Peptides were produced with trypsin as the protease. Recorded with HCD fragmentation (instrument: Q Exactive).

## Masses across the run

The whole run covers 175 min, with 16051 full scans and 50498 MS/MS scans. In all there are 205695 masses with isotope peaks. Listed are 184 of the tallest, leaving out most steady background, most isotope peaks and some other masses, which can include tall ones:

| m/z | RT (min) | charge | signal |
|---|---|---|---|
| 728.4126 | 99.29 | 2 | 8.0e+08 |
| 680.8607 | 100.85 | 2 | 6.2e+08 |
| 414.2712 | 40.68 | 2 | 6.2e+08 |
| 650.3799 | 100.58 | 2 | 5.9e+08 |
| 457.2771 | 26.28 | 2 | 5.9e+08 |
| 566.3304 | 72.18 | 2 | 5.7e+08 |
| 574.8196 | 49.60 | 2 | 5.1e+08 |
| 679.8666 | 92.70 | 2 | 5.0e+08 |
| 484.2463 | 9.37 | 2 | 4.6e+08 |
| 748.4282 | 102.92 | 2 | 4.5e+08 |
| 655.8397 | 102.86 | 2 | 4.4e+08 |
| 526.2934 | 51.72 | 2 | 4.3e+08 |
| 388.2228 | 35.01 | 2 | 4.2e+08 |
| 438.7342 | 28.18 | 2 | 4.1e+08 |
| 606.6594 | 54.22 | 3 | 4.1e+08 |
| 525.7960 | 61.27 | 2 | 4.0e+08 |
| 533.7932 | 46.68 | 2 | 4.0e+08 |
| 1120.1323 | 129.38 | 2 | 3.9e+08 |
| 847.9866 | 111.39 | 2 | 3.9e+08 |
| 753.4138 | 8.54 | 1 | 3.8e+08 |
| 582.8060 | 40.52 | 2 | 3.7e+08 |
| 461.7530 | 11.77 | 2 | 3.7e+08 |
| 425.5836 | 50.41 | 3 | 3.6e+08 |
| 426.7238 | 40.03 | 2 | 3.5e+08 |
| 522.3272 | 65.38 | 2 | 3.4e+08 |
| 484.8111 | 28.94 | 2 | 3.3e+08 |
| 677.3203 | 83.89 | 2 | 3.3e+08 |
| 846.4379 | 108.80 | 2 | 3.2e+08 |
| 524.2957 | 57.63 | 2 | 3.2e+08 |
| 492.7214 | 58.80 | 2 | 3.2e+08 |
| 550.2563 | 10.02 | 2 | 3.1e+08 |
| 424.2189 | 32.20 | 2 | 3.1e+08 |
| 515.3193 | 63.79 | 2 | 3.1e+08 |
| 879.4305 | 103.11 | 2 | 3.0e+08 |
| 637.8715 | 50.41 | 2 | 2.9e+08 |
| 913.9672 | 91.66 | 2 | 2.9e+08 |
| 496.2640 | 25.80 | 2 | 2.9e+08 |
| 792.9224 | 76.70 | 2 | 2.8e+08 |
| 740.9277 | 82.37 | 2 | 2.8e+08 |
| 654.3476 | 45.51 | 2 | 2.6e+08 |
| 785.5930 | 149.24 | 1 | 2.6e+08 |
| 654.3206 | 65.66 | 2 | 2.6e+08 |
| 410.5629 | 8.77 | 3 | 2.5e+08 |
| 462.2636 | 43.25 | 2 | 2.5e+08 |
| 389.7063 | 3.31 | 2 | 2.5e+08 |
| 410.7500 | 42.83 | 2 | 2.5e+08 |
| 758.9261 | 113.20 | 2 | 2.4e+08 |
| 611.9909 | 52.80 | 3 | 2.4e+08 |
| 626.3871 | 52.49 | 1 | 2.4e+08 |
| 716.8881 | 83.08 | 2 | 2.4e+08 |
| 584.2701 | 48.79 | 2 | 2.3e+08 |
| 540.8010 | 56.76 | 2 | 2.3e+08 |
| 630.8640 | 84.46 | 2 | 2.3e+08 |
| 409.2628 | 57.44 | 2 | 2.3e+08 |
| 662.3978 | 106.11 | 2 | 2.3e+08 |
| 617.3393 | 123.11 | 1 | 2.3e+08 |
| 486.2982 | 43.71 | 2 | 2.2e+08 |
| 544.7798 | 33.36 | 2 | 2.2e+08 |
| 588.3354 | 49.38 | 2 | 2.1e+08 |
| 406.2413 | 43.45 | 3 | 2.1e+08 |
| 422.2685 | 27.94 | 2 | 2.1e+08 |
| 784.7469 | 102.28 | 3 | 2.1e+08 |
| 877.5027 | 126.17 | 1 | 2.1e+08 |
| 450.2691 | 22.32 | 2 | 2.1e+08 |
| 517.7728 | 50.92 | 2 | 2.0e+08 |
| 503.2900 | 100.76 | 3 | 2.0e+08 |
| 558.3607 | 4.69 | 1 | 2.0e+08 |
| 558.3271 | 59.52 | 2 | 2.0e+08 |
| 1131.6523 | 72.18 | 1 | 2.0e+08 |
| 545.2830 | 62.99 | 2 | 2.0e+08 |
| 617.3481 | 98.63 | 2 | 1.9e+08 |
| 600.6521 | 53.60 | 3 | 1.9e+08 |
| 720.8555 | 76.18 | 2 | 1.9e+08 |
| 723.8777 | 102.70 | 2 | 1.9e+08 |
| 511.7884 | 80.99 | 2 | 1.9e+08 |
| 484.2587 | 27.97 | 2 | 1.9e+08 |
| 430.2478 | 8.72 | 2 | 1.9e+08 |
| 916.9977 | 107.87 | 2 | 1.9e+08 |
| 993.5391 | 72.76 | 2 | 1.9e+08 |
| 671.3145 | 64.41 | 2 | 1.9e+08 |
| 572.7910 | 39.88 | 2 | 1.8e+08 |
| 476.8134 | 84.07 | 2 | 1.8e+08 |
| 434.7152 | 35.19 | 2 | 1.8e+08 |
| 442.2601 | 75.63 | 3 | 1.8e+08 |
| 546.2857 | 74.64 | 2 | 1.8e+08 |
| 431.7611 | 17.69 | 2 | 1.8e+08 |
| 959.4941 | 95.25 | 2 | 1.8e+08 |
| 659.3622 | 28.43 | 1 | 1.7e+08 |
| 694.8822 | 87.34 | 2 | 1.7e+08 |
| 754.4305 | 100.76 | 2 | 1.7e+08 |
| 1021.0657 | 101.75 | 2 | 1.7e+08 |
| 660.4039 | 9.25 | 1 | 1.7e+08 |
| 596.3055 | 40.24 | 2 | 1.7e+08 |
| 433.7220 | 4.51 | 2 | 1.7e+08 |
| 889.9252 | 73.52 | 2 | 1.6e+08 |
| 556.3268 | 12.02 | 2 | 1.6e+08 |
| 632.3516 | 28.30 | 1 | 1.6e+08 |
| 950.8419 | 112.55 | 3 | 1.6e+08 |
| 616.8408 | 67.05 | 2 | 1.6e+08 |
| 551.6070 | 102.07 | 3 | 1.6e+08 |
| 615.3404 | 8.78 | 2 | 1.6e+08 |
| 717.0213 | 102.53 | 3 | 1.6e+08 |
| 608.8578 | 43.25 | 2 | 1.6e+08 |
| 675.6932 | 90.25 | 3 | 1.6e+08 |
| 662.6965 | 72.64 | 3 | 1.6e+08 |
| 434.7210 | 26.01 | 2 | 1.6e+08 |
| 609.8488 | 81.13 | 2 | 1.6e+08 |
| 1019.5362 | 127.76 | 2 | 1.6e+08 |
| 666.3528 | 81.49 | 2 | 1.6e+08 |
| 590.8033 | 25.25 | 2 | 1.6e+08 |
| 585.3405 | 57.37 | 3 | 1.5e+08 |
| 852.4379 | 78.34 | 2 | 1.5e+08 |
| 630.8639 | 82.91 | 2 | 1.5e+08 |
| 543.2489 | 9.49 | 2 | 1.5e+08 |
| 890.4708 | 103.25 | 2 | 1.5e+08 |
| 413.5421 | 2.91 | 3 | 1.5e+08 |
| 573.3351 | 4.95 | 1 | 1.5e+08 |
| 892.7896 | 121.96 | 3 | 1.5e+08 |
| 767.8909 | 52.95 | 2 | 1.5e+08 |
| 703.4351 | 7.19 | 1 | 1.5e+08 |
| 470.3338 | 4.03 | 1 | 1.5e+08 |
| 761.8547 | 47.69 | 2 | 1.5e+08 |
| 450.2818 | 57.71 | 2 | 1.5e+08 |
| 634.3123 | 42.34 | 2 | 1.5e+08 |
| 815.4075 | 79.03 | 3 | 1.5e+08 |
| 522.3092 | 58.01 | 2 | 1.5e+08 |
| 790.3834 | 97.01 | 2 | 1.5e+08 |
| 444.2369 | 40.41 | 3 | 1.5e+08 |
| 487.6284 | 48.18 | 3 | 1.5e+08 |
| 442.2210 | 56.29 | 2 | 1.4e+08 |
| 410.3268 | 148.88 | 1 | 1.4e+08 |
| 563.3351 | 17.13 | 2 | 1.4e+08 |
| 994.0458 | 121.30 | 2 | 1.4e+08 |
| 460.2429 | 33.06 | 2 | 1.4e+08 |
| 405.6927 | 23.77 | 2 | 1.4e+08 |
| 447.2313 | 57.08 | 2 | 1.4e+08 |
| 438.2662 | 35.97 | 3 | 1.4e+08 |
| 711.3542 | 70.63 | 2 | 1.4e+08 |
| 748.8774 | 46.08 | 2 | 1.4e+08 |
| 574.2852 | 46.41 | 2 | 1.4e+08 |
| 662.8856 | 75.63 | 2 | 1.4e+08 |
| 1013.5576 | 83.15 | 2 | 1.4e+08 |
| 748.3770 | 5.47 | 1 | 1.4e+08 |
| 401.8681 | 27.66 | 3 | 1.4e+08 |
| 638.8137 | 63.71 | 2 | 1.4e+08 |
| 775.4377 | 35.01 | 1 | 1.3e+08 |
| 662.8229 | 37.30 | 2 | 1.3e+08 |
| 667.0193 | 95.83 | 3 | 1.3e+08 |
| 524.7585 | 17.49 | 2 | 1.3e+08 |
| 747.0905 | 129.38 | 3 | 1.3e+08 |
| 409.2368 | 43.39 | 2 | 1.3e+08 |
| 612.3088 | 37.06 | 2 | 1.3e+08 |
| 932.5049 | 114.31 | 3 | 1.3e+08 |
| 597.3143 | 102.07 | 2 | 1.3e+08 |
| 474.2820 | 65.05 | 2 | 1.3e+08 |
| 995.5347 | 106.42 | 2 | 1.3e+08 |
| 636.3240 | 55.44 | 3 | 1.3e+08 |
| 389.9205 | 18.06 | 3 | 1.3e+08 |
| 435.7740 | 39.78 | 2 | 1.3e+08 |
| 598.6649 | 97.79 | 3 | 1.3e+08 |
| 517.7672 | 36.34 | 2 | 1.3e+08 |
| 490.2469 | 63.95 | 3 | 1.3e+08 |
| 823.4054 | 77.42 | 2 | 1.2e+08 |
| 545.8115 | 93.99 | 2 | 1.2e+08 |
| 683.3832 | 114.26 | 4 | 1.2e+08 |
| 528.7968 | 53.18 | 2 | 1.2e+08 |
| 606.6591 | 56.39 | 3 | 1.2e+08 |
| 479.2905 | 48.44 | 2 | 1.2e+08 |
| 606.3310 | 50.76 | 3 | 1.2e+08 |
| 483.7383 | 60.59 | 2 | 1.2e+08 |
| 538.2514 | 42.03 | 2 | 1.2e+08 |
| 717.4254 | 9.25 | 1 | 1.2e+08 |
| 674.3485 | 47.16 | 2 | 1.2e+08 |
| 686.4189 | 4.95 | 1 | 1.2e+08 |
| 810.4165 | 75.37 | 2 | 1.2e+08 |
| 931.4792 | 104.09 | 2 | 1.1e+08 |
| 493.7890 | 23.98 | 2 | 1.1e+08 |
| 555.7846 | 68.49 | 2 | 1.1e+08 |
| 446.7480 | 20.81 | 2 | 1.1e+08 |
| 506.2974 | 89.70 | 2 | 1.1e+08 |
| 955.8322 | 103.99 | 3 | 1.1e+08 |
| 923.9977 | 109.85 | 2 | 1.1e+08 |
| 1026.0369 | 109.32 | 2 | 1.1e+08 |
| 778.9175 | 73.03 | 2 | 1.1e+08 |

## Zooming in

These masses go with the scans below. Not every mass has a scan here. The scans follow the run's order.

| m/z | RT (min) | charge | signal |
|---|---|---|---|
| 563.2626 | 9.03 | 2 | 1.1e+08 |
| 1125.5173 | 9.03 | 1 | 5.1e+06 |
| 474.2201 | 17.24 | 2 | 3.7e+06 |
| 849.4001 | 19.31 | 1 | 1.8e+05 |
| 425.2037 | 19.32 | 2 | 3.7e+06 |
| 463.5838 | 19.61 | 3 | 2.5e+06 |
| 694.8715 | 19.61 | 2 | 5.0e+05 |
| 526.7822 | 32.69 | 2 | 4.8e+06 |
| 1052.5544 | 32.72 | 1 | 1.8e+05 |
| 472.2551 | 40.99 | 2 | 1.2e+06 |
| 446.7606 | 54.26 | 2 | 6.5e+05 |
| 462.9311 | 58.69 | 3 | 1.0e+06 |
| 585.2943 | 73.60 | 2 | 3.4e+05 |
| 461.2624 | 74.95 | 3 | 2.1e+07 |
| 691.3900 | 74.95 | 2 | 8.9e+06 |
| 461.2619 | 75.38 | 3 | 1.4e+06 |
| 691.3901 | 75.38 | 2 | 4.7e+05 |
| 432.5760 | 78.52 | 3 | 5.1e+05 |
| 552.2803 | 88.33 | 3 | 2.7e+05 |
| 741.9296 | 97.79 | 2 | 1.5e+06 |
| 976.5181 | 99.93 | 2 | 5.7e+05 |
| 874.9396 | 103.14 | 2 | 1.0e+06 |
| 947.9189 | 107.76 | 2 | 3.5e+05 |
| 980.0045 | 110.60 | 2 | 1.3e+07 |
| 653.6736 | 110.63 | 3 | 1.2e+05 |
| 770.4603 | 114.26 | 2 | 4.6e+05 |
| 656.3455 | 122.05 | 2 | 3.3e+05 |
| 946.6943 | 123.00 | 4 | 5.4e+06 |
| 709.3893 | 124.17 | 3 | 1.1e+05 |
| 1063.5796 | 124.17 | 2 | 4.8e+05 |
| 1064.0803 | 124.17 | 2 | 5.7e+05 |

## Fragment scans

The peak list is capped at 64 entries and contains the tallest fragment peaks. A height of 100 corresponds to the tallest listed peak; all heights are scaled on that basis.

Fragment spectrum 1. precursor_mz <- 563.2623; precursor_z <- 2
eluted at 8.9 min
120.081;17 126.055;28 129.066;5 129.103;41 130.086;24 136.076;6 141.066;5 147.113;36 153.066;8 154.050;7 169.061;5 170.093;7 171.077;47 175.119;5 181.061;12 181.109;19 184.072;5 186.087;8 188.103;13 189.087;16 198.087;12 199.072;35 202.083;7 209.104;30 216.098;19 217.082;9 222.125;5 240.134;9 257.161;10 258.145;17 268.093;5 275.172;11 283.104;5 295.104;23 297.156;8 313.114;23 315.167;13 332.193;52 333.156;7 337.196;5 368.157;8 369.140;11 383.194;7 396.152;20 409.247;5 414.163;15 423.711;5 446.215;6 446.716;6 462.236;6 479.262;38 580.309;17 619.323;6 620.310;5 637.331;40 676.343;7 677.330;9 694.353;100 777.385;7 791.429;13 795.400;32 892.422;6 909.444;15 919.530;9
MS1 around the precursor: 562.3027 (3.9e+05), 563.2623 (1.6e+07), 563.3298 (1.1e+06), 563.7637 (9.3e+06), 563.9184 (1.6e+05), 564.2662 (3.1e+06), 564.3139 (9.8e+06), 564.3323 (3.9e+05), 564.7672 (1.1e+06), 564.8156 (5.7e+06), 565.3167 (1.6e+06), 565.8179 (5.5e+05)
Explained peaks: 694.353 -> y(7), 332.193 -> y(3), 129.103 -> y(1)-H2O, 637.331 -> y(6), 479.262 -> y(4), 147.113 -> y(1), 199.072 -> b(2)-H2O, 795.400 -> y(8), 130.086 -> y(1)-NH3, 313.114 -> b(3)-H2O, 216.098 -> int(NT), 258.145 -> y(2)-NH3, 120.081 -> imm F, 580.309 -> y(5), 189.087 -> a(2), 414.163 -> b(4)-H2O, 909.444 -> y(9), 188.103 -> int(NT-CO), 315.167 -> y(3)-NH3, 198.087 -> int(NT-H2O), 275.172 -> y(2), 257.161 -> y(2)-H2O, 677.330 -> y(7)-NH3, 217.082 -> b(2), 186.087 -> int(GQ), 676.343 -> y(7)-H2O, 777.385 -> y(8)-H2O, 202.083 -> int(SN), 333.156 -> int(FGQ), 892.422 -> y(9)-NH3, 446.716 -> y(9)-NH3(2+), 462.236 -> y(4)-NH3, 619.323 -> y(6)-H2O, 184.072 -> int(SN-H2O), 620.310 -> y(6)-NH3
Top hit: ESNTGGTFGQK
Conf.: secure

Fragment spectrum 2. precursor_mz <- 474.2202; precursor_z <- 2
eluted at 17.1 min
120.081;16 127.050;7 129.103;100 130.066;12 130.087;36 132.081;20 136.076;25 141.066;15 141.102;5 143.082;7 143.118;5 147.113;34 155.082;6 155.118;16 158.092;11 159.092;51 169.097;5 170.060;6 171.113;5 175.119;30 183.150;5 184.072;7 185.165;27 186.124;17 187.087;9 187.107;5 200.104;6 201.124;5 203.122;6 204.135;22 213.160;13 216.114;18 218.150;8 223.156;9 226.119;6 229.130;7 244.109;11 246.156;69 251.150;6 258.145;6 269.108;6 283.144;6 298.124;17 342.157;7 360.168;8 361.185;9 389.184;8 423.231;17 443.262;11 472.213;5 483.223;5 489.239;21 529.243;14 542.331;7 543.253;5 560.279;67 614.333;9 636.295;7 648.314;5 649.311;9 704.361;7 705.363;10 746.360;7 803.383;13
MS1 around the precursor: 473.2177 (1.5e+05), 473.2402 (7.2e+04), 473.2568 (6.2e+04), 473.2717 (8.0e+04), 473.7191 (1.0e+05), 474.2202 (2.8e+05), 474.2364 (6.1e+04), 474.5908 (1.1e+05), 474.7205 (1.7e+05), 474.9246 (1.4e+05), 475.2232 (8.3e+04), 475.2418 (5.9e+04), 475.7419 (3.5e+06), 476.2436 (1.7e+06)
Explained peaks: 246.156 -> y(2), 560.279 -> y(5), 159.092 -> imm W, 175.119 -> y(1), 489.239 -> y(4), 803.383 -> y(7), 158.092 -> y(1)-NH3, 361.185 -> y(3), 746.360 -> y(6), 229.130 -> y(2)-NH3, 127.050 -> b(2)-H2O, 184.072 -> b(3)-H2O, 543.253 -> y(5)-NH3, 472.213 -> y(4)-NH3
Top hit: GSGWAQDAR
Conf.: secure

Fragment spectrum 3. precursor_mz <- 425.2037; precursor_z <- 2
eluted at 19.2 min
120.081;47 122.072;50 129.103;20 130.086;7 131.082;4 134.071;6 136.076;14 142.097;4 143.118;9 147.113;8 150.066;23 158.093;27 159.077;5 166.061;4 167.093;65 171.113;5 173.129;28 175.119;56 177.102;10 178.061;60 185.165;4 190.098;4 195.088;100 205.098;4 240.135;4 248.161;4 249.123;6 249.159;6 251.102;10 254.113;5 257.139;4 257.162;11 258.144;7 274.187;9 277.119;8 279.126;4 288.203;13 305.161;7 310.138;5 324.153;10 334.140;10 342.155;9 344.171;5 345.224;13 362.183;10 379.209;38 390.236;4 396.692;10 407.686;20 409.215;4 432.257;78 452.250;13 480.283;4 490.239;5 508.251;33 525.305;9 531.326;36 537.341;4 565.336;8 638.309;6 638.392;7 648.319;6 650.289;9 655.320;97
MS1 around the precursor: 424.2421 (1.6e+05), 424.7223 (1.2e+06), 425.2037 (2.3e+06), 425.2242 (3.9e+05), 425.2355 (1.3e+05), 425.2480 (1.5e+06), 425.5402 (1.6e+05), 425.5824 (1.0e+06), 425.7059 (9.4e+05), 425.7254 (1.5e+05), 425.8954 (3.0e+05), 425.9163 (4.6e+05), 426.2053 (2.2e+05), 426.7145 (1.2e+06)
Explained peaks: 195.088 -> b(2), 655.320 -> y(5), 167.093 -> a(2), 175.119 -> y(1), 120.081 -> imm F, 379.209 -> y(3), 508.251 -> y(4), 158.093 -> y(1)-NH3, 362.183 -> y(3)-NH3, 334.140 -> int(FEG), 396.692 -> y(6)(2+), 177.102 -> int(GF-CO), 342.155 -> b(3), 277.119 -> int(FE), 305.161 -> y(2)-NH3, 249.123 -> int(FE-CO), 490.239 -> y(4)-H2O, 205.098 -> int(GF)
Top hit: GHFEGFR
Conf.: probable

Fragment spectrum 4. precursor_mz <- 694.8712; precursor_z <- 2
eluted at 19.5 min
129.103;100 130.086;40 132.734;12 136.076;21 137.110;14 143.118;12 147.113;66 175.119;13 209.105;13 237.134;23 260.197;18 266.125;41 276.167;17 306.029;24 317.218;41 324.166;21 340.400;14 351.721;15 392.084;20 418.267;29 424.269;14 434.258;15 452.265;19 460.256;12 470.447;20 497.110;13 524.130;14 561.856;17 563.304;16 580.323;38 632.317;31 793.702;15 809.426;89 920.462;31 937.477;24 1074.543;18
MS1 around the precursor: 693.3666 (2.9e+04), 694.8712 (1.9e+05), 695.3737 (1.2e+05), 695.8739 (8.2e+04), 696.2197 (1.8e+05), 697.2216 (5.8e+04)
Explained peaks: 129.103 -> y(1)-H2O, 809.426 -> y(7), 147.113 -> y(1), 266.125 -> int(HQ), 317.218 -> y(3), 130.086 -> y(1)-NH3, 580.323 -> b(5), 920.462 -> y(8)-NH3, 418.267 -> y(4), 937.477 -> y(8), 237.134 -> int(VH), 324.166 -> int(SVH), 136.076 -> imm Y, 452.265 -> b(4), 1074.543 -> y(9), 260.197 -> y(2), 563.304 -> b(5)-NH3, 434.258 -> b(4)-H2O, 424.269 -> a(4)
Top hit: KSVHQPMYTGLK
Conf.: secure

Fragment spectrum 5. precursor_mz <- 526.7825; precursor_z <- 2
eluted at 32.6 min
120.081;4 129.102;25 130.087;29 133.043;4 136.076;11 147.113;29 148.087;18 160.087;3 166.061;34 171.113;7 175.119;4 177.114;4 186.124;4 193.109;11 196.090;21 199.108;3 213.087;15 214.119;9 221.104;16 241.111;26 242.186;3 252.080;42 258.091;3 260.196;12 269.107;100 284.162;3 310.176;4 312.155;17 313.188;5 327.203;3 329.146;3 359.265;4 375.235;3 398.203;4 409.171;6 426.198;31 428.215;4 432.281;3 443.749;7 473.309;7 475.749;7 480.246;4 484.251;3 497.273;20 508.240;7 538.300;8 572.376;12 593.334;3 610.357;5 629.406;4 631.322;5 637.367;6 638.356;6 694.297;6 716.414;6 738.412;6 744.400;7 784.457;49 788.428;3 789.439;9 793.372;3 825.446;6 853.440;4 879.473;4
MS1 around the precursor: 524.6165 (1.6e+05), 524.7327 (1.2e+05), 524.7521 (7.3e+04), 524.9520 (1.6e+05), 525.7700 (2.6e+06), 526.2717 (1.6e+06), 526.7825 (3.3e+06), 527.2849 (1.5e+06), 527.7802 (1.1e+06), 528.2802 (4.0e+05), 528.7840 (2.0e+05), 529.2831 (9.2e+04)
Explained peaks: 269.107 -> b(2), 784.457 -> y(7), 426.198 -> int(PDVN), 147.113 -> y(1), 130.087 -> y(1)-NH3, 241.111 -> a(2), 129.102 -> y(1)-H2O, 312.155 -> int(PDV), 260.196 -> y(2), 572.376 -> y(5), 473.309 -> y(4), 694.297 -> b(6), 313.188 -> int(VNV), 428.215 -> int(DVNV), 359.265 -> y(3), 793.372 -> b(7), 327.203 -> int(NVL), 242.186 -> y(2)-H2O, 329.146 -> int(DVN)
Top hit: MHPDVNVLK
Conf.: secure

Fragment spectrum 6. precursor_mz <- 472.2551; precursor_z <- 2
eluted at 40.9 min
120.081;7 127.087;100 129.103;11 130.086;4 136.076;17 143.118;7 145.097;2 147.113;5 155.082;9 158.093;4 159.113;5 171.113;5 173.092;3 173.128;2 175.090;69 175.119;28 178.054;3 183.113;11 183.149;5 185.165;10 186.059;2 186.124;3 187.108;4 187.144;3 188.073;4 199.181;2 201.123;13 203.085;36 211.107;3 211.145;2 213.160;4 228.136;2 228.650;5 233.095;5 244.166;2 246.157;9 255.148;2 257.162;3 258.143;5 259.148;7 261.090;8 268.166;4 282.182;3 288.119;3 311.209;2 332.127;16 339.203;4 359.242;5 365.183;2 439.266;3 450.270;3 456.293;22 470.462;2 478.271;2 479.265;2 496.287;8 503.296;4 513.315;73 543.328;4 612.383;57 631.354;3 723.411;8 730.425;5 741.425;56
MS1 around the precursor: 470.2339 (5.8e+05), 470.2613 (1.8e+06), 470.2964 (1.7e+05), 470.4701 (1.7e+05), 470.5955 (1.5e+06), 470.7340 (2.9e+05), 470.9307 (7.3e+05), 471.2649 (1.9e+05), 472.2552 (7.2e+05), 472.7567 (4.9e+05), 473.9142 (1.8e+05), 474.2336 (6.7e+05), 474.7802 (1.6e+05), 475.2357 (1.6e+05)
Explained peaks: 127.087 -> int(GP-CO), 513.315 -> y(5), 175.090 -> a(2), 612.383 -> y(6), 741.425 -> y(7), 203.085 -> b(2), 175.119 -> y(1), 456.293 -> y(4), 332.127 -> b(3), 155.082 -> int(GP), 246.157 -> y(2), 261.090 -> int(ME), 723.411 -> y(7)-H2O, 496.287 -> y(5)-NH3, 228.650 -> y(4)(2+), 233.095 -> int(ME-CO), 359.242 -> y(3), 183.149 -> int(PL-CO), 158.093 -> y(1)-NH3, 268.166 -> int(GPL), 339.203 -> int(GPLA), 439.266 -> y(4)-NH3, 282.182 -> int(PLA), 257.162 -> y(5)(2+), 211.145 -> int(PL)
Top hit: AMEVGPLAR
Conf.: secure

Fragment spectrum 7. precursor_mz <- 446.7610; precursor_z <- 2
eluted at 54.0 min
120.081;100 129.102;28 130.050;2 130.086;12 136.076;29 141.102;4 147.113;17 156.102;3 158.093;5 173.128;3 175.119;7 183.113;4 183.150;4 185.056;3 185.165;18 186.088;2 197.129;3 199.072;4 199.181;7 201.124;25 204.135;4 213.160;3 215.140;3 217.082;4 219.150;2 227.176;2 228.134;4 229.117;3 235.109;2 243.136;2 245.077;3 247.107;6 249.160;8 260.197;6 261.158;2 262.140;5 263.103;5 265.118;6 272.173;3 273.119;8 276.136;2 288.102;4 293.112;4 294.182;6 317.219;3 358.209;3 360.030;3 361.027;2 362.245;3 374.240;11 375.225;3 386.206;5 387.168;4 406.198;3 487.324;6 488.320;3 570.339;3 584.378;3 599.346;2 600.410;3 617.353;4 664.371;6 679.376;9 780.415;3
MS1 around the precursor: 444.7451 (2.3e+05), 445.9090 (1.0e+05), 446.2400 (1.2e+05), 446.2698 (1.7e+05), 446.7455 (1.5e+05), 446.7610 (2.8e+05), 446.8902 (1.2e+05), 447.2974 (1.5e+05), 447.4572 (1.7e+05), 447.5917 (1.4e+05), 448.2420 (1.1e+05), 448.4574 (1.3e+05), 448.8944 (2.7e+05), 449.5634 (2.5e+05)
Explained peaks: 136.076 -> imm Y, 129.102 -> y(1)-H2O, 147.113 -> y(1), 130.086 -> y(1)-NH3, 374.240 -> y(4), 487.324 -> y(5), 260.197 -> y(2), 265.118 -> a(2), 293.112 -> b(2), 228.134 -> int(IGG), 600.410 -> y(6), 406.198 -> b(3), 317.219 -> y(3)
Top hit: EYIIGGLK
Conf.: probable

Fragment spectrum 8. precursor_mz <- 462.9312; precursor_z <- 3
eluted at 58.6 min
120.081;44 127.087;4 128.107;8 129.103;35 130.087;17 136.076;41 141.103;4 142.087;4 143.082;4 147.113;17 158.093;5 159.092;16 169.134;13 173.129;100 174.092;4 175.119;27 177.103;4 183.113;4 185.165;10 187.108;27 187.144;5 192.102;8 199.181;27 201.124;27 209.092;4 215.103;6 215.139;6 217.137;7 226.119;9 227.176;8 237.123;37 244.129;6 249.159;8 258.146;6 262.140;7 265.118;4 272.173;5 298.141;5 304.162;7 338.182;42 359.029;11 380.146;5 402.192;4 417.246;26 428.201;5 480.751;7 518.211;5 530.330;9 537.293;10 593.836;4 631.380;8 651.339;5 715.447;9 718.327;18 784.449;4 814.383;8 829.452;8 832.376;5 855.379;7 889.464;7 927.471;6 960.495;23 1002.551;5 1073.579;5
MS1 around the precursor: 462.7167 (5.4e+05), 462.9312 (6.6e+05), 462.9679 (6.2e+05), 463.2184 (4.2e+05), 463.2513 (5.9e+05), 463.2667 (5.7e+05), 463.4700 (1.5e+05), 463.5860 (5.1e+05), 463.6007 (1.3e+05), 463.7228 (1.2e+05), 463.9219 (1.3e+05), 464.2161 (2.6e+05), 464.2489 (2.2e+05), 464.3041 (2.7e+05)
Explained peaks: 173.129 -> a(2), 129.103 -> y(1)-H2O, 201.124 -> b(2), 960.495 -> y(8), 147.113 -> y(1), 130.087 -> y(1)-NH3, 537.293 -> y(9)(2+), 829.452 -> y(7), 262.140 -> y(2), 480.751 -> y(8)(2+), 244.129 -> y(2)-H2O, 1073.579 -> y(9), 593.836 -> y(10)(2+), 183.113 -> b(2)-H2O, 402.192 -> int(MNR)
Top hit: SLIIMNRPSLDK
Conf.: secure
Looks chimeric with: AADKLEETILER, 3+, precursor 463.25. Ions: 143.082 -> b(2), 175.119 -> y(1), 304.162 -> y(2), 417.246 -> y(3), 530.330 -> y(4), 631.380 -> y(5), 889.464 -> y(7), 1002.551 -> y(8)

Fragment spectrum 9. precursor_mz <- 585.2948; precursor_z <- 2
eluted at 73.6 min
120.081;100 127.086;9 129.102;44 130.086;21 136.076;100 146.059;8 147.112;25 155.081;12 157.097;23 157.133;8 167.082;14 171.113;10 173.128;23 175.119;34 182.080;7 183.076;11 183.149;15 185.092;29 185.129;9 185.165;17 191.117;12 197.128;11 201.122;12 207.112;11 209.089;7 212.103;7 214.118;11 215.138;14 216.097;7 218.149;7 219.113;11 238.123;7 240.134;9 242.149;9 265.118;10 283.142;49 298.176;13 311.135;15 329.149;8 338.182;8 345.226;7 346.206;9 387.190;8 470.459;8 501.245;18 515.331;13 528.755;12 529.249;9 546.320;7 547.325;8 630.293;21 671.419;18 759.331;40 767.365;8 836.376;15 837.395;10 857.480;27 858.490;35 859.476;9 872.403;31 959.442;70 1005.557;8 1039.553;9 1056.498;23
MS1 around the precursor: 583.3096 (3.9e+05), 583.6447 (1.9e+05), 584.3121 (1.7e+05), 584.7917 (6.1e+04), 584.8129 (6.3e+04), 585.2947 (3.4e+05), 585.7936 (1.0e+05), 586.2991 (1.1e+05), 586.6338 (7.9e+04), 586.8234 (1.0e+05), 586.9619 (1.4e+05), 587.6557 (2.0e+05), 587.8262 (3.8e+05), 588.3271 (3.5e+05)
Explained peaks: 136.076 -> imm Y, 959.442 -> y(7), 759.331 -> y(5), 175.119 -> y(1), 1056.498 -> y(8), 630.293 -> y(4), 501.245 -> y(3), 183.149 -> a(2), 298.176 -> b(3), 528.755 -> y(8)(2+), 338.182 -> y(2)
Top hit: IPSIEEYYR
Conf.: secure

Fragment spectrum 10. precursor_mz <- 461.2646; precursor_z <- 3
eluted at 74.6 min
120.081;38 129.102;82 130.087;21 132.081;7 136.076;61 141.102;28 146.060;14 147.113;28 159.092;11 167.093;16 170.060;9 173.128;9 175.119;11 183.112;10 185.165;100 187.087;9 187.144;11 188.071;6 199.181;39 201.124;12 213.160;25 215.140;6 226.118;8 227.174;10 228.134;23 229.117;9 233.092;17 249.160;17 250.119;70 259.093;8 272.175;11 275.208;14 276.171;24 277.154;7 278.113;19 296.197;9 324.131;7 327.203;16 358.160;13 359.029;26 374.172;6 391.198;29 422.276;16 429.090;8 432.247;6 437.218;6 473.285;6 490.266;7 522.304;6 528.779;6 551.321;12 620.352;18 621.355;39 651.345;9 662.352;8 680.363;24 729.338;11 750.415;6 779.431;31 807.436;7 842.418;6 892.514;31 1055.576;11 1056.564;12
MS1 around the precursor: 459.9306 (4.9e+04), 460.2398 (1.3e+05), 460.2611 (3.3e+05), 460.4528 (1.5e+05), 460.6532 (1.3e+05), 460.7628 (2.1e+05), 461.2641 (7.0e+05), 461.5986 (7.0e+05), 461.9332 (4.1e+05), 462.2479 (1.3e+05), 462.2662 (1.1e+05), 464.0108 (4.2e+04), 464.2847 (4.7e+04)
Explained peaks: 185.165 -> a(2), 129.102 -> y(1)-H2O, 136.076 -> imm Y, 120.081 -> imm F, 892.514 -> y(7), 779.431 -> y(6), 391.198 -> int(INY), 147.113 -> y(1), 213.160 -> b(2), 680.363 -> y(5), 130.087 -> y(1)-NH3, 422.276 -> y(3), 327.203 -> b(3), 275.208 -> y(2), 358.160 -> int(VEE), 551.321 -> y(4), 1055.576 -> y(8), 662.352 -> y(5)-H2O, 490.266 -> b(4)
Top hit: VINYLVEEFKK
Conf.: secure

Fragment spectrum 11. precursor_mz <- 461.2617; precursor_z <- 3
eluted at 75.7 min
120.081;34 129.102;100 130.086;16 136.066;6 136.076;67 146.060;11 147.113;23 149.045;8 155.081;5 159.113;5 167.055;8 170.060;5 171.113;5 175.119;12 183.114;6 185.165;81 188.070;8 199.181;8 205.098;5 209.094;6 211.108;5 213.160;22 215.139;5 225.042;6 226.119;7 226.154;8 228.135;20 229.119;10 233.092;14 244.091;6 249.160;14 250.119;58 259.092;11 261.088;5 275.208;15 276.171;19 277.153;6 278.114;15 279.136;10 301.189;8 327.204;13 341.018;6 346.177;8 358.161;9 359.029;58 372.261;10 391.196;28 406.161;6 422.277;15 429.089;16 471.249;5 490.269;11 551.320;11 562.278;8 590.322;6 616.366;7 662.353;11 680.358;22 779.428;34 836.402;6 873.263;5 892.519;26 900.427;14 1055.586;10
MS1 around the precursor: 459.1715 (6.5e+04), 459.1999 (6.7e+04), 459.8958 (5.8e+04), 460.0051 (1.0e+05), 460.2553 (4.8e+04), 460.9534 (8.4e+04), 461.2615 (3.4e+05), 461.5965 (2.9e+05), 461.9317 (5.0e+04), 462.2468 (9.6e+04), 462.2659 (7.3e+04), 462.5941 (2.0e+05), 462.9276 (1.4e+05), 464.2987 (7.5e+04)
The same precursor as scan 10. Shared peaks include scan 10's y(1), y(2), y(3), y(4), y(5), y(6), y(7) and y(8).
Explained peaks: 129.102 -> y(1)-H2O, 185.165 -> a(2), 136.076 -> imm Y, 250.119 -> int(NY-CO), 120.081 -> imm F, 779.428 -> y(6), 391.196 -> int(INY), 892.519 -> y(7), 147.113 -> y(1), 680.358 -> y(5), 213.160 -> b(2), 228.135 -> int(IN), 276.171 -> int(FK), 130.086 -> y(1)-NH3, 422.277 -> y(3), 275.208 -> y(2), 278.114 -> int(NY), 249.160 -> int(YL-CO), 327.204 -> b(3), 490.269 -> b(4), 551.320 -> y(4), 259.092 -> int(EE), 662.353 -> y(5)-H2O, 1055.586 -> y(8), 229.119 -> int(VE), 358.161 -> int(VEE), 406.161 -> int(EEF), 277.153 -> int(YL), 471.249 -> int(LVEE), 211.108 -> int(VE-H2O)
Top hit: VINYLVEEFKK
Conf.: secure

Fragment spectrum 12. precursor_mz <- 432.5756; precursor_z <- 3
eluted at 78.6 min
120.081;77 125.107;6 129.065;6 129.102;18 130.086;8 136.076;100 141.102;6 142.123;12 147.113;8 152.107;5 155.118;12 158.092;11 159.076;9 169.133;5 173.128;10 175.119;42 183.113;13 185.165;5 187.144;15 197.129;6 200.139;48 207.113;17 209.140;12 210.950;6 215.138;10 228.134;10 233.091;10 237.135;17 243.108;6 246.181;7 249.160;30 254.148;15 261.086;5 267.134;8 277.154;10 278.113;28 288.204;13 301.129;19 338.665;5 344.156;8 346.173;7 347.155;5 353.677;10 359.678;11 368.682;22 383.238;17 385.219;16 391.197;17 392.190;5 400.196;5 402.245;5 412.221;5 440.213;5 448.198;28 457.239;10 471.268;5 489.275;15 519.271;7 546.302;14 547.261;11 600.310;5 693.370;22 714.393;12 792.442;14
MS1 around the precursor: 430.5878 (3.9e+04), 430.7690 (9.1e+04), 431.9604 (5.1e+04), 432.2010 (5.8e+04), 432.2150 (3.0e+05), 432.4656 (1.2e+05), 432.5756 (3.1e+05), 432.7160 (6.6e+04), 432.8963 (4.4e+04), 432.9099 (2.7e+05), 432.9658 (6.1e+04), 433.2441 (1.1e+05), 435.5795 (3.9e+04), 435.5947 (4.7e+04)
Explained peaks: 136.076 -> imm Y, 120.081 -> imm F, 249.160 -> a(2), 448.198 -> int(FYH), 693.370 -> y(5), 129.102 -> y(1)-H2O, 391.197 -> b(3), 383.238 -> y(3), 792.442 -> y(6), 546.302 -> y(4), 547.261 -> int(VFYH), 277.154 -> b(2), 130.086 -> y(1)-NH3, 147.113 -> y(1), 246.181 -> y(2), 400.196 -> int(YHV)
Top hit: LYNIVFYHVK
Conf.: secure

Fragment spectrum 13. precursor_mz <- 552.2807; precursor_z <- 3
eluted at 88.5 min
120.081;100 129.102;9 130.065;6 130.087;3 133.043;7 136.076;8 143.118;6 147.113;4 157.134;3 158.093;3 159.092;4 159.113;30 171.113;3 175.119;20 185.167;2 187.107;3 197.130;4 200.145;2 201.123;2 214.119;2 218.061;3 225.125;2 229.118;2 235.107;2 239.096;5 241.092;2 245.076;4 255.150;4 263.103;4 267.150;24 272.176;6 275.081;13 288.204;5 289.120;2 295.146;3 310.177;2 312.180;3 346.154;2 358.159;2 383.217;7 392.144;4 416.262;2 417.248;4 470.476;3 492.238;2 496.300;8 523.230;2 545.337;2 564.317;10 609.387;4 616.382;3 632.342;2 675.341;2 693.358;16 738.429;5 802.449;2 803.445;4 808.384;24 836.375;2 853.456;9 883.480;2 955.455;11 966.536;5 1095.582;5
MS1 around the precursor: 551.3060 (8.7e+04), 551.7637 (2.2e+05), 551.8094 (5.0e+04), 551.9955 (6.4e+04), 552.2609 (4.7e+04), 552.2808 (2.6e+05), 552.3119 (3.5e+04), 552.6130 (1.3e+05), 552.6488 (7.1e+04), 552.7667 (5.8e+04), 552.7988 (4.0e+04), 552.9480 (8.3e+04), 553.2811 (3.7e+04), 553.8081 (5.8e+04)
Explained peaks: 159.113 -> a(2), 175.119 -> y(1), 275.081 -> int(C[+57.0215]GG), 853.456 -> y(7), 496.300 -> y(4), 383.217 -> y(3), 133.043 -> imm C(cam), 966.536 -> y(8), 1095.582 -> y(9), 738.429 -> y(6), 609.387 -> y(5), 312.180 -> y(2), 158.093 -> y(1)-NH3, 187.107 -> b(2), 358.159 -> int(ELD), 214.119 -> int(GGV)
Top hit: SVC[+57.0215]GGVELDEILAHR
Conf.: secure

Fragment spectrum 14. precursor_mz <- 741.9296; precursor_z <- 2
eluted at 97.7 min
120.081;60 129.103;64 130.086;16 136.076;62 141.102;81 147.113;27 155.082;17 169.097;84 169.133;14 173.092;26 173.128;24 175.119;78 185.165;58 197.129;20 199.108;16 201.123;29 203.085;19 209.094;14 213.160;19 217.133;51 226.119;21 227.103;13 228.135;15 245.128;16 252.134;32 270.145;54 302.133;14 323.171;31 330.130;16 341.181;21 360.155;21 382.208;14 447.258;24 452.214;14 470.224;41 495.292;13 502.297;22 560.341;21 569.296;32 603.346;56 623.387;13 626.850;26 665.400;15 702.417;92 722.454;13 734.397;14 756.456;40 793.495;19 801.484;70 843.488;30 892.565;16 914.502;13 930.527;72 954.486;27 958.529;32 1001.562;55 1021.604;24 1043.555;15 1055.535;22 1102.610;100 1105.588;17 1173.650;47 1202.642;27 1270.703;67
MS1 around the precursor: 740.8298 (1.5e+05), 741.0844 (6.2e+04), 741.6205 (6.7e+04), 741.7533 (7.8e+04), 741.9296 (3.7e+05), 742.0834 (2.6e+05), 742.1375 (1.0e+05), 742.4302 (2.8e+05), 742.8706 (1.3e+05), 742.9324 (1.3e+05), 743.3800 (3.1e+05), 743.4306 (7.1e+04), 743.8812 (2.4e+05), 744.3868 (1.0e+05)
Explained peaks: -
Top hit: no peptide assigned

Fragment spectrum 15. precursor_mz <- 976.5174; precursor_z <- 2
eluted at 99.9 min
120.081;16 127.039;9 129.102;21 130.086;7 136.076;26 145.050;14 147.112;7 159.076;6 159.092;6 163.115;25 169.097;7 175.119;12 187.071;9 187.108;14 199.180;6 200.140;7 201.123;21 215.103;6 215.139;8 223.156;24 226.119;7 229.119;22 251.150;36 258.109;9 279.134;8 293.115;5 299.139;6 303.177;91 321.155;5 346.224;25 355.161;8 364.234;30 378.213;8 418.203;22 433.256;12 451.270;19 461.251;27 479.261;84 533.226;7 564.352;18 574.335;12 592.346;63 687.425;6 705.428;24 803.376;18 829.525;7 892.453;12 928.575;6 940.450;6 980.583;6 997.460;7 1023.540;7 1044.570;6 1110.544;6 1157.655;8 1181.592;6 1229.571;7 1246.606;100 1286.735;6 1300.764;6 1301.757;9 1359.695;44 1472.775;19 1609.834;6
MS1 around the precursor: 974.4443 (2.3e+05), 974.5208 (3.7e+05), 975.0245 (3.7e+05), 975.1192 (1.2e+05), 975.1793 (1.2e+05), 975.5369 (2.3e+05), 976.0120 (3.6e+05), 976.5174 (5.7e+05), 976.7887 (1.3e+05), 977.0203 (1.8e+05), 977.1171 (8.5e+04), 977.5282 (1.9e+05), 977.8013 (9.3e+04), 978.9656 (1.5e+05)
Explained peaks: 1246.606 -> y(10), 303.177 -> y(2), 479.261 -> b(4), 592.346 -> b(5), 1359.695 -> y(11), 251.150 -> int(IH), 364.234 -> int(IHI), 461.251 -> b(4)-H2O, 223.156 -> int(IH-CO), 705.428 -> b(6), 418.203 -> y(3), 229.119 -> b(2), 201.123 -> a(2), 451.270 -> a(4), 1472.775 -> y(12), 564.352 -> a(5), 120.081 -> imm F, 187.108 -> int(VD-CO), 175.119 -> y(1), 892.453 -> y(7), 574.335 -> b(5)-H2O, 258.109 -> int(QE), 355.161 -> int(PQE), 1229.571 -> y(10)-NH3, 226.119 -> int(PQ), 533.226 -> y(4), 687.425 -> b(6)-H2O, 215.103 -> int(VD), 1609.834 -> y(13)
Top hit: EVIHILPQEFIVDDQR as its M+1 isotope
Conf.: secure

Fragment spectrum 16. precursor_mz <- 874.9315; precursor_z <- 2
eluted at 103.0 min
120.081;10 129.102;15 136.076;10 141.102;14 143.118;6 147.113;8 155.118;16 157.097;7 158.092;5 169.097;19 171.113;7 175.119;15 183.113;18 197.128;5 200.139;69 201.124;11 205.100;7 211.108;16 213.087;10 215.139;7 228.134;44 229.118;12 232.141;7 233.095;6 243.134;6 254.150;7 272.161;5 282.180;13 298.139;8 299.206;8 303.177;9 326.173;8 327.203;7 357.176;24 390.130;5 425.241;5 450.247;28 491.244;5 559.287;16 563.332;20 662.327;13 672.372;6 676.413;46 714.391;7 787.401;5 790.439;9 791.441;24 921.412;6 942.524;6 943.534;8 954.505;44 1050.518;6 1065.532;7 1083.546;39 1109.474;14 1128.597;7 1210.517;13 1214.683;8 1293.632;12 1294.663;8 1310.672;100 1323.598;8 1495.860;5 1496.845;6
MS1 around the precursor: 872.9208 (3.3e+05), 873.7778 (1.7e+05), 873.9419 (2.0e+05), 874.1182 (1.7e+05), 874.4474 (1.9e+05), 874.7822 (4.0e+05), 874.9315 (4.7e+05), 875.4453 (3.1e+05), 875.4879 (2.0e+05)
Explained peaks: -
Top hit: no reliable match

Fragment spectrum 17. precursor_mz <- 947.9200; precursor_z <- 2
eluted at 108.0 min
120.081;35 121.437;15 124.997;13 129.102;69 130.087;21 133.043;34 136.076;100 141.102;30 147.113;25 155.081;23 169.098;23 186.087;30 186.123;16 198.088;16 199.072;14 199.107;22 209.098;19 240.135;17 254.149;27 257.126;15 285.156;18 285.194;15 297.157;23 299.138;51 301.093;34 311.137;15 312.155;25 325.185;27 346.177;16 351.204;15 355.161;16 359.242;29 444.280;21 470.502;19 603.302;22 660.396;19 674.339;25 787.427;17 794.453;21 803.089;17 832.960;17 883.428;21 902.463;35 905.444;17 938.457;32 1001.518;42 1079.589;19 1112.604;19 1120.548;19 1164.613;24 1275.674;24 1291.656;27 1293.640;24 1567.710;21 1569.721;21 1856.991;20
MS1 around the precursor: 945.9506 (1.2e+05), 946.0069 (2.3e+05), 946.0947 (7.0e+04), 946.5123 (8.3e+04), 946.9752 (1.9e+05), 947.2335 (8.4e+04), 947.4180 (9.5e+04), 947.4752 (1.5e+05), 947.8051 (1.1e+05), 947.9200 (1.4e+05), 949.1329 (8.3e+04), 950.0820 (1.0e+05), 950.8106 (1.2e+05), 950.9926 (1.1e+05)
Explained peaks: 136.076 -> imm Y, 299.138 -> a(2), 1001.518 -> y(9), 902.463 -> y(8), 133.043 -> imm C(cam), 359.242 -> y(3), 674.339 -> y(6), 1164.613 -> y(10), 1293.640 -> y(11), 603.302 -> y(5), 1567.710 -> y(14), 787.427 -> y(7)
Top hit: YYGGC[+57.0215]EYVDIAEDLAR as its M+1 isotope
Conf.: secure

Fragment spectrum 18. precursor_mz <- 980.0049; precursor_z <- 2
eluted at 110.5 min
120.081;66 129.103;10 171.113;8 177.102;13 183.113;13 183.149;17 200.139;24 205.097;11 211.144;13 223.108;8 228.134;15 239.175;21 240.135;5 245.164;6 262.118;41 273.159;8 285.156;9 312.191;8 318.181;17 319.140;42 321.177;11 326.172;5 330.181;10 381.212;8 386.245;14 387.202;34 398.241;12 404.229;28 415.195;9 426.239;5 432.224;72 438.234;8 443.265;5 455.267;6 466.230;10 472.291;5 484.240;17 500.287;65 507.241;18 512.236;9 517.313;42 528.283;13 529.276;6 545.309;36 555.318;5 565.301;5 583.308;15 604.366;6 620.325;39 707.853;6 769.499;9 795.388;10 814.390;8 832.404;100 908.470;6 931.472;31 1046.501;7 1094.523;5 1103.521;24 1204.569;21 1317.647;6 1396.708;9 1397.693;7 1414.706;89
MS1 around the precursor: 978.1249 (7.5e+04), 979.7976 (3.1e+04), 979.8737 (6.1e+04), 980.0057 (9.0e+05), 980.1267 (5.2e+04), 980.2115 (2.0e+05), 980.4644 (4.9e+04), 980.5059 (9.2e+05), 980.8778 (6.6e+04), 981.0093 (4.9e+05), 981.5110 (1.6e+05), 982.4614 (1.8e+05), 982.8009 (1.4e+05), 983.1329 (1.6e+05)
Explained peaks: 1414.706 -> y(14), 432.224 -> b(4), 120.081 -> imm F, 319.140 -> int(GFN), 517.313 -> a(5), 545.309 -> b(5), 931.472 -> y(9), 404.229 -> a(4), 1103.521 -> y(11), 1204.569 -> y(12), 507.241 -> y(5), 318.181 -> b(3), 484.240 -> int(PLTGD), 528.283 -> b(5)-NH3, 321.177 -> y(3), 129.103 -> y(1)-H2O, 415.195 -> b(4)-NH3, 312.191 -> int(PLT), 171.113 -> b(2), 1046.501 -> y(10), 1317.647 -> y(13), 707.853 -> y(14)(2+), 326.172 -> int(DIP)
Top hit: LGFNIPLTGDIPDVGESSK
Conf.: secure

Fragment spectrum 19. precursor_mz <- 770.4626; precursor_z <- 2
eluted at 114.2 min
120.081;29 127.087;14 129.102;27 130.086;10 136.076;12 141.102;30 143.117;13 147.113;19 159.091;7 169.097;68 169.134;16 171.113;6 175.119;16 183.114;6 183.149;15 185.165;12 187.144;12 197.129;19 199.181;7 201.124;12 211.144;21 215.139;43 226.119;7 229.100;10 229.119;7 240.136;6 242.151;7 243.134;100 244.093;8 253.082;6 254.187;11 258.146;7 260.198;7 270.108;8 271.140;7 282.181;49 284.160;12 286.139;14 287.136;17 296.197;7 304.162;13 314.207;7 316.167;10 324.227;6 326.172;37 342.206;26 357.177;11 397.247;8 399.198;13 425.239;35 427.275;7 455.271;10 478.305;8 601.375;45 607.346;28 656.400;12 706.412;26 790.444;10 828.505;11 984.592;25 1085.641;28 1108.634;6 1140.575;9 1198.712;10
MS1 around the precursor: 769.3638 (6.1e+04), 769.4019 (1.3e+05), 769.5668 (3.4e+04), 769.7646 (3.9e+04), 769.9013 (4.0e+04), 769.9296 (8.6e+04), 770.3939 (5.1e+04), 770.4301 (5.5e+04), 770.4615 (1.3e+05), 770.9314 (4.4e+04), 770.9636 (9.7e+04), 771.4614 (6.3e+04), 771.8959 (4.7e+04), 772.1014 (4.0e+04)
Explained peaks: 243.134 -> b(2), 601.375 -> y(5), 215.139 -> a(2), 1085.641 -> y(10), 129.102 -> y(1)-H2O, 342.206 -> b(3), 984.592 -> y(9), 147.113 -> y(1), 828.505 -> y(7), 455.271 -> int(LPML), 130.086 -> y(1)-NH3, 271.140 -> int(GVN), 260.198 -> y(2), 258.146 -> int(TGV), 314.207 -> a(3), 240.136 -> int(TGV-H2O)
Top hit: LEVLTGVNLPMLIK
Conf.: secure

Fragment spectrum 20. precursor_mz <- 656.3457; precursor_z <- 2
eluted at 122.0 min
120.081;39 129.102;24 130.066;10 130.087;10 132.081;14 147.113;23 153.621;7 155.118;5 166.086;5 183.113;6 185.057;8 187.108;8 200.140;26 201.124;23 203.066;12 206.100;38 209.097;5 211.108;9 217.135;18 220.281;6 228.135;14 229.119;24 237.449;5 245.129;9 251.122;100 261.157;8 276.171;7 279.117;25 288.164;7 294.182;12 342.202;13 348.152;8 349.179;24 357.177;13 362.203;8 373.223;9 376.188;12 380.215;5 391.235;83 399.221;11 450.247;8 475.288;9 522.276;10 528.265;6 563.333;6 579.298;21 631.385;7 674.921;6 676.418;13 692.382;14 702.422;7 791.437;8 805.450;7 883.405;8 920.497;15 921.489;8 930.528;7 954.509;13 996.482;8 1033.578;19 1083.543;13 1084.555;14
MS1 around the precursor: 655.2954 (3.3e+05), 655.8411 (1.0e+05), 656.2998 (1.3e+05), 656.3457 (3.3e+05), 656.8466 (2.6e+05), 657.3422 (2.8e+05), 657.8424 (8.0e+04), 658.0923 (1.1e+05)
Explained peaks: 251.122 -> a(2), 391.235 -> y(3), 120.081 -> imm F, 279.117 -> b(2), 129.102 -> y(1)-H2O, 229.119 -> int(LD), 201.124 -> int(LD-CO), 147.113 -> y(1), 579.298 -> y(5), 1033.578 -> y(9), 217.135 -> int(PF-CO), 920.497 -> y(8), 692.382 -> y(6), 342.202 -> int(LDL), 294.182 -> y(2), 376.188 -> int(FLD), 130.087 -> y(1)-NH3, 522.276 -> y(4), 373.223 -> y(3)-H2O, 245.129 -> int(PF), 276.171 -> y(2)-H2O
Top hit: MFLDLLGMPFK
Conf.: secure

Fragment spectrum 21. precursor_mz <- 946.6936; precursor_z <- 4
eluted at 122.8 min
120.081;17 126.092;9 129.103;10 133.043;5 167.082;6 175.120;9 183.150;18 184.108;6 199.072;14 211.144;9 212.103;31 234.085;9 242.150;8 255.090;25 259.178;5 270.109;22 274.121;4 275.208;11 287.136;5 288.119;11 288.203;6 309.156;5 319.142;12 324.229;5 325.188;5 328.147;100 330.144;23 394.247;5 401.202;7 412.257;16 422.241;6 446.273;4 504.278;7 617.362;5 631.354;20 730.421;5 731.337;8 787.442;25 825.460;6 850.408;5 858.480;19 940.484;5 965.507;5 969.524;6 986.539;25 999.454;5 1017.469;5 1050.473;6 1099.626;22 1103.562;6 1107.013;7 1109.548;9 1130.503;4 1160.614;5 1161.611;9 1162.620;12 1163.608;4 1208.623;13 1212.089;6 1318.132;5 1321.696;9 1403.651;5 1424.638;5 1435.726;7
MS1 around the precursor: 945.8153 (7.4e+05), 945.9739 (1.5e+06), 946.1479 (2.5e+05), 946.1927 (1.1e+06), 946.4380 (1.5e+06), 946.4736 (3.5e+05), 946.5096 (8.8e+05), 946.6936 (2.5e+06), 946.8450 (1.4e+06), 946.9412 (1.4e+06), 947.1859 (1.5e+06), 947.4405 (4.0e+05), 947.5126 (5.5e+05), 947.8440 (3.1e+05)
Explained peaks: 270.109 -> b(3)-H2O, 120.081 -> imm F, 199.072 -> b(2)-H2O, 288.119 -> b(3), 275.208 -> y(2), 129.103 -> y(1)-H2O, 731.337 -> b(7), 401.202 -> b(4), 999.454 -> b(10)-H2O, 1017.469 -> b(10), 1318.132 -> y(23)(2+), 133.043 -> imm C(cam), 1130.503 -> b(11)-H2O
Top hit: DTALC[+57.0215]GLGQTMPNPILSTMDTFANEYEAHVDDKK as its M+1 isotope
Conf.: uncertain

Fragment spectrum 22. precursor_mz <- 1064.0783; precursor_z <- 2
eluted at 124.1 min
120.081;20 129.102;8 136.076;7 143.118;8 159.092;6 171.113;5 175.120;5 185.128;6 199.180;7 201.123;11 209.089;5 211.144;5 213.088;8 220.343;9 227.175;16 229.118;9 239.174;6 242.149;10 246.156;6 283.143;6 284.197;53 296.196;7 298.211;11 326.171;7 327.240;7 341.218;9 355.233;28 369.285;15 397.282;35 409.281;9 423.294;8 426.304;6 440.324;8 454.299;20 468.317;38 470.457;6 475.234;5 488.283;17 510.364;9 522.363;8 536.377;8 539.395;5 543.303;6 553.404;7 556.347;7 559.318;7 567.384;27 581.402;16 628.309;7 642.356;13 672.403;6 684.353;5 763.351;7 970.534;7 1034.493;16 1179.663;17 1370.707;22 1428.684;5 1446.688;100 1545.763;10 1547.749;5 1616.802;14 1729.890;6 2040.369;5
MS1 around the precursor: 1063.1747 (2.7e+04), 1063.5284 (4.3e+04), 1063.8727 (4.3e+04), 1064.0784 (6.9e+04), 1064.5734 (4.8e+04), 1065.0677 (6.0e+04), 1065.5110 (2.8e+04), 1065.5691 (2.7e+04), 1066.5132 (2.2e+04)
Explained peaks: 1446.688 -> y(13), 284.197 -> b(3), 397.282 -> b(4), 488.283 -> y(4), 581.402 -> b(6), 1034.493 -> y(9), 369.285 -> a(4), 1616.802 -> y(15), 298.211 -> int(LIA), 1545.763 -> y(14), 510.364 -> b(5), 143.118 -> a(2), 553.404 -> a(6), 763.351 -> y(6), 246.156 -> y(2), 1729.890 -> y(16), 171.113 -> b(2), 175.120 -> y(1), 1428.684 -> y(13)-H2O
Top hit: GLILIAVPSLDTAVC[+57.0215]DLEAR as its M+1 isotope
Conf.: secure

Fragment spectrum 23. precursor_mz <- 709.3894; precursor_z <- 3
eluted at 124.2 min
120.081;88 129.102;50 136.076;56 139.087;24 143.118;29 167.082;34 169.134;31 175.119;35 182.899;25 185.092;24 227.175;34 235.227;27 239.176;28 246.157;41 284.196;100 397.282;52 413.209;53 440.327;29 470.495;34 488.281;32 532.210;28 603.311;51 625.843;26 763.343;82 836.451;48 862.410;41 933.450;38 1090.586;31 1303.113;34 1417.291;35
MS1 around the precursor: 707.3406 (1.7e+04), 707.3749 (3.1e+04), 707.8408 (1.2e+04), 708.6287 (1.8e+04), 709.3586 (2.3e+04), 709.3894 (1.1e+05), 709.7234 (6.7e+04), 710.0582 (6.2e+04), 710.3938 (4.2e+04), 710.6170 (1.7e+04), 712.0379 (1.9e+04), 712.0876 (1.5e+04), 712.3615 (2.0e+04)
Explained peaks: 284.196 -> b(3), 763.343 -> y(6), 397.282 -> b(4), 603.311 -> y(5), 246.157 -> y(2), 862.410 -> y(7), 933.450 -> y(8), 175.119 -> y(1), 227.175 -> int(LI), 167.082 -> int(PS-H2O), 488.281 -> y(4), 143.118 -> a(2), 185.092 -> int(PS)
Top hit: GLILIAVPSLDTAVC[+57.0215]DLEAR
Conf.: probable

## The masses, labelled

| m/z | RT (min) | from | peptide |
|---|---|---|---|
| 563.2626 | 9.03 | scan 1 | ESNTGGTFGQK |
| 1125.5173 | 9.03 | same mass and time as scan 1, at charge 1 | ESNTGGTFGQK |
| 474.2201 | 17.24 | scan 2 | GSGWAQDAR |
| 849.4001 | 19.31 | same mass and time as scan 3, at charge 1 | GHFEGFR |
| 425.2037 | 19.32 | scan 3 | GHFEGFR |
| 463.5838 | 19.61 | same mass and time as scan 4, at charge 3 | KSVHQPMYTGLK |
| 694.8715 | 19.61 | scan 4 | KSVHQPMYTGLK |
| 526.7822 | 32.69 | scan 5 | MHPDVNVLK |
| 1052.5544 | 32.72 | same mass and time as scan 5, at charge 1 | MHPDVNVLK |
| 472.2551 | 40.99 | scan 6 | AMEVGPLAR |
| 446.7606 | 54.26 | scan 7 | EYIIGGLK |
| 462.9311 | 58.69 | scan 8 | SLIIMNRPSLDK |
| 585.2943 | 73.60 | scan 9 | IPSIEEYYR |
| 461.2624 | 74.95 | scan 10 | VINYLVEEFKK |
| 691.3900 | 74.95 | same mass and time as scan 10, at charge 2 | VINYLVEEFKK |
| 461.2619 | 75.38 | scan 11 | VINYLVEEFKK |
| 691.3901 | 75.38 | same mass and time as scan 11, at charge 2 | VINYLVEEFKK |
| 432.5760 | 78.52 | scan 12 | LYNIVFYHVK |
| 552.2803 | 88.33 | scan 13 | SVC[+57.0215]GGVELDEILAHR |
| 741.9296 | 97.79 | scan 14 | not assigned |
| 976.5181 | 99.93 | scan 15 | EVIHILPQEFIVDDQR as its M+1 isotope |
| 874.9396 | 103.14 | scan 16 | not assigned |
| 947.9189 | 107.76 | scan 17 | YYGGC[+57.0215]EYVDIAEDLAR as its M+1 isotope |
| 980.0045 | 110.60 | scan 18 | LGFNIPLTGDIPDVGESSK |
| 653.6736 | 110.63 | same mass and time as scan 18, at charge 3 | LGFNIPLTGDIPDVGESSK |
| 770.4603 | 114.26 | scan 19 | LEVLTGVNLPMLIK |
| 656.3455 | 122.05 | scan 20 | MFLDLLGMPFK |
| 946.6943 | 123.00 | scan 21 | DTALC[+57.0215]GLGQTMPNPILSTMDTFANEYEAHVDDKK as its M+1 isotope (uncertain) |
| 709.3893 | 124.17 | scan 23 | GLILIAVPSLDTAVC[+57.0215]DLEAR |
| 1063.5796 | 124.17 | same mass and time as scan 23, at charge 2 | GLILIAVPSLDTAVC[+57.0215]DLEAR |
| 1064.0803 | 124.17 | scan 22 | GLILIAVPSLDTAVC[+57.0215]DLEAR as its M+1 isotope |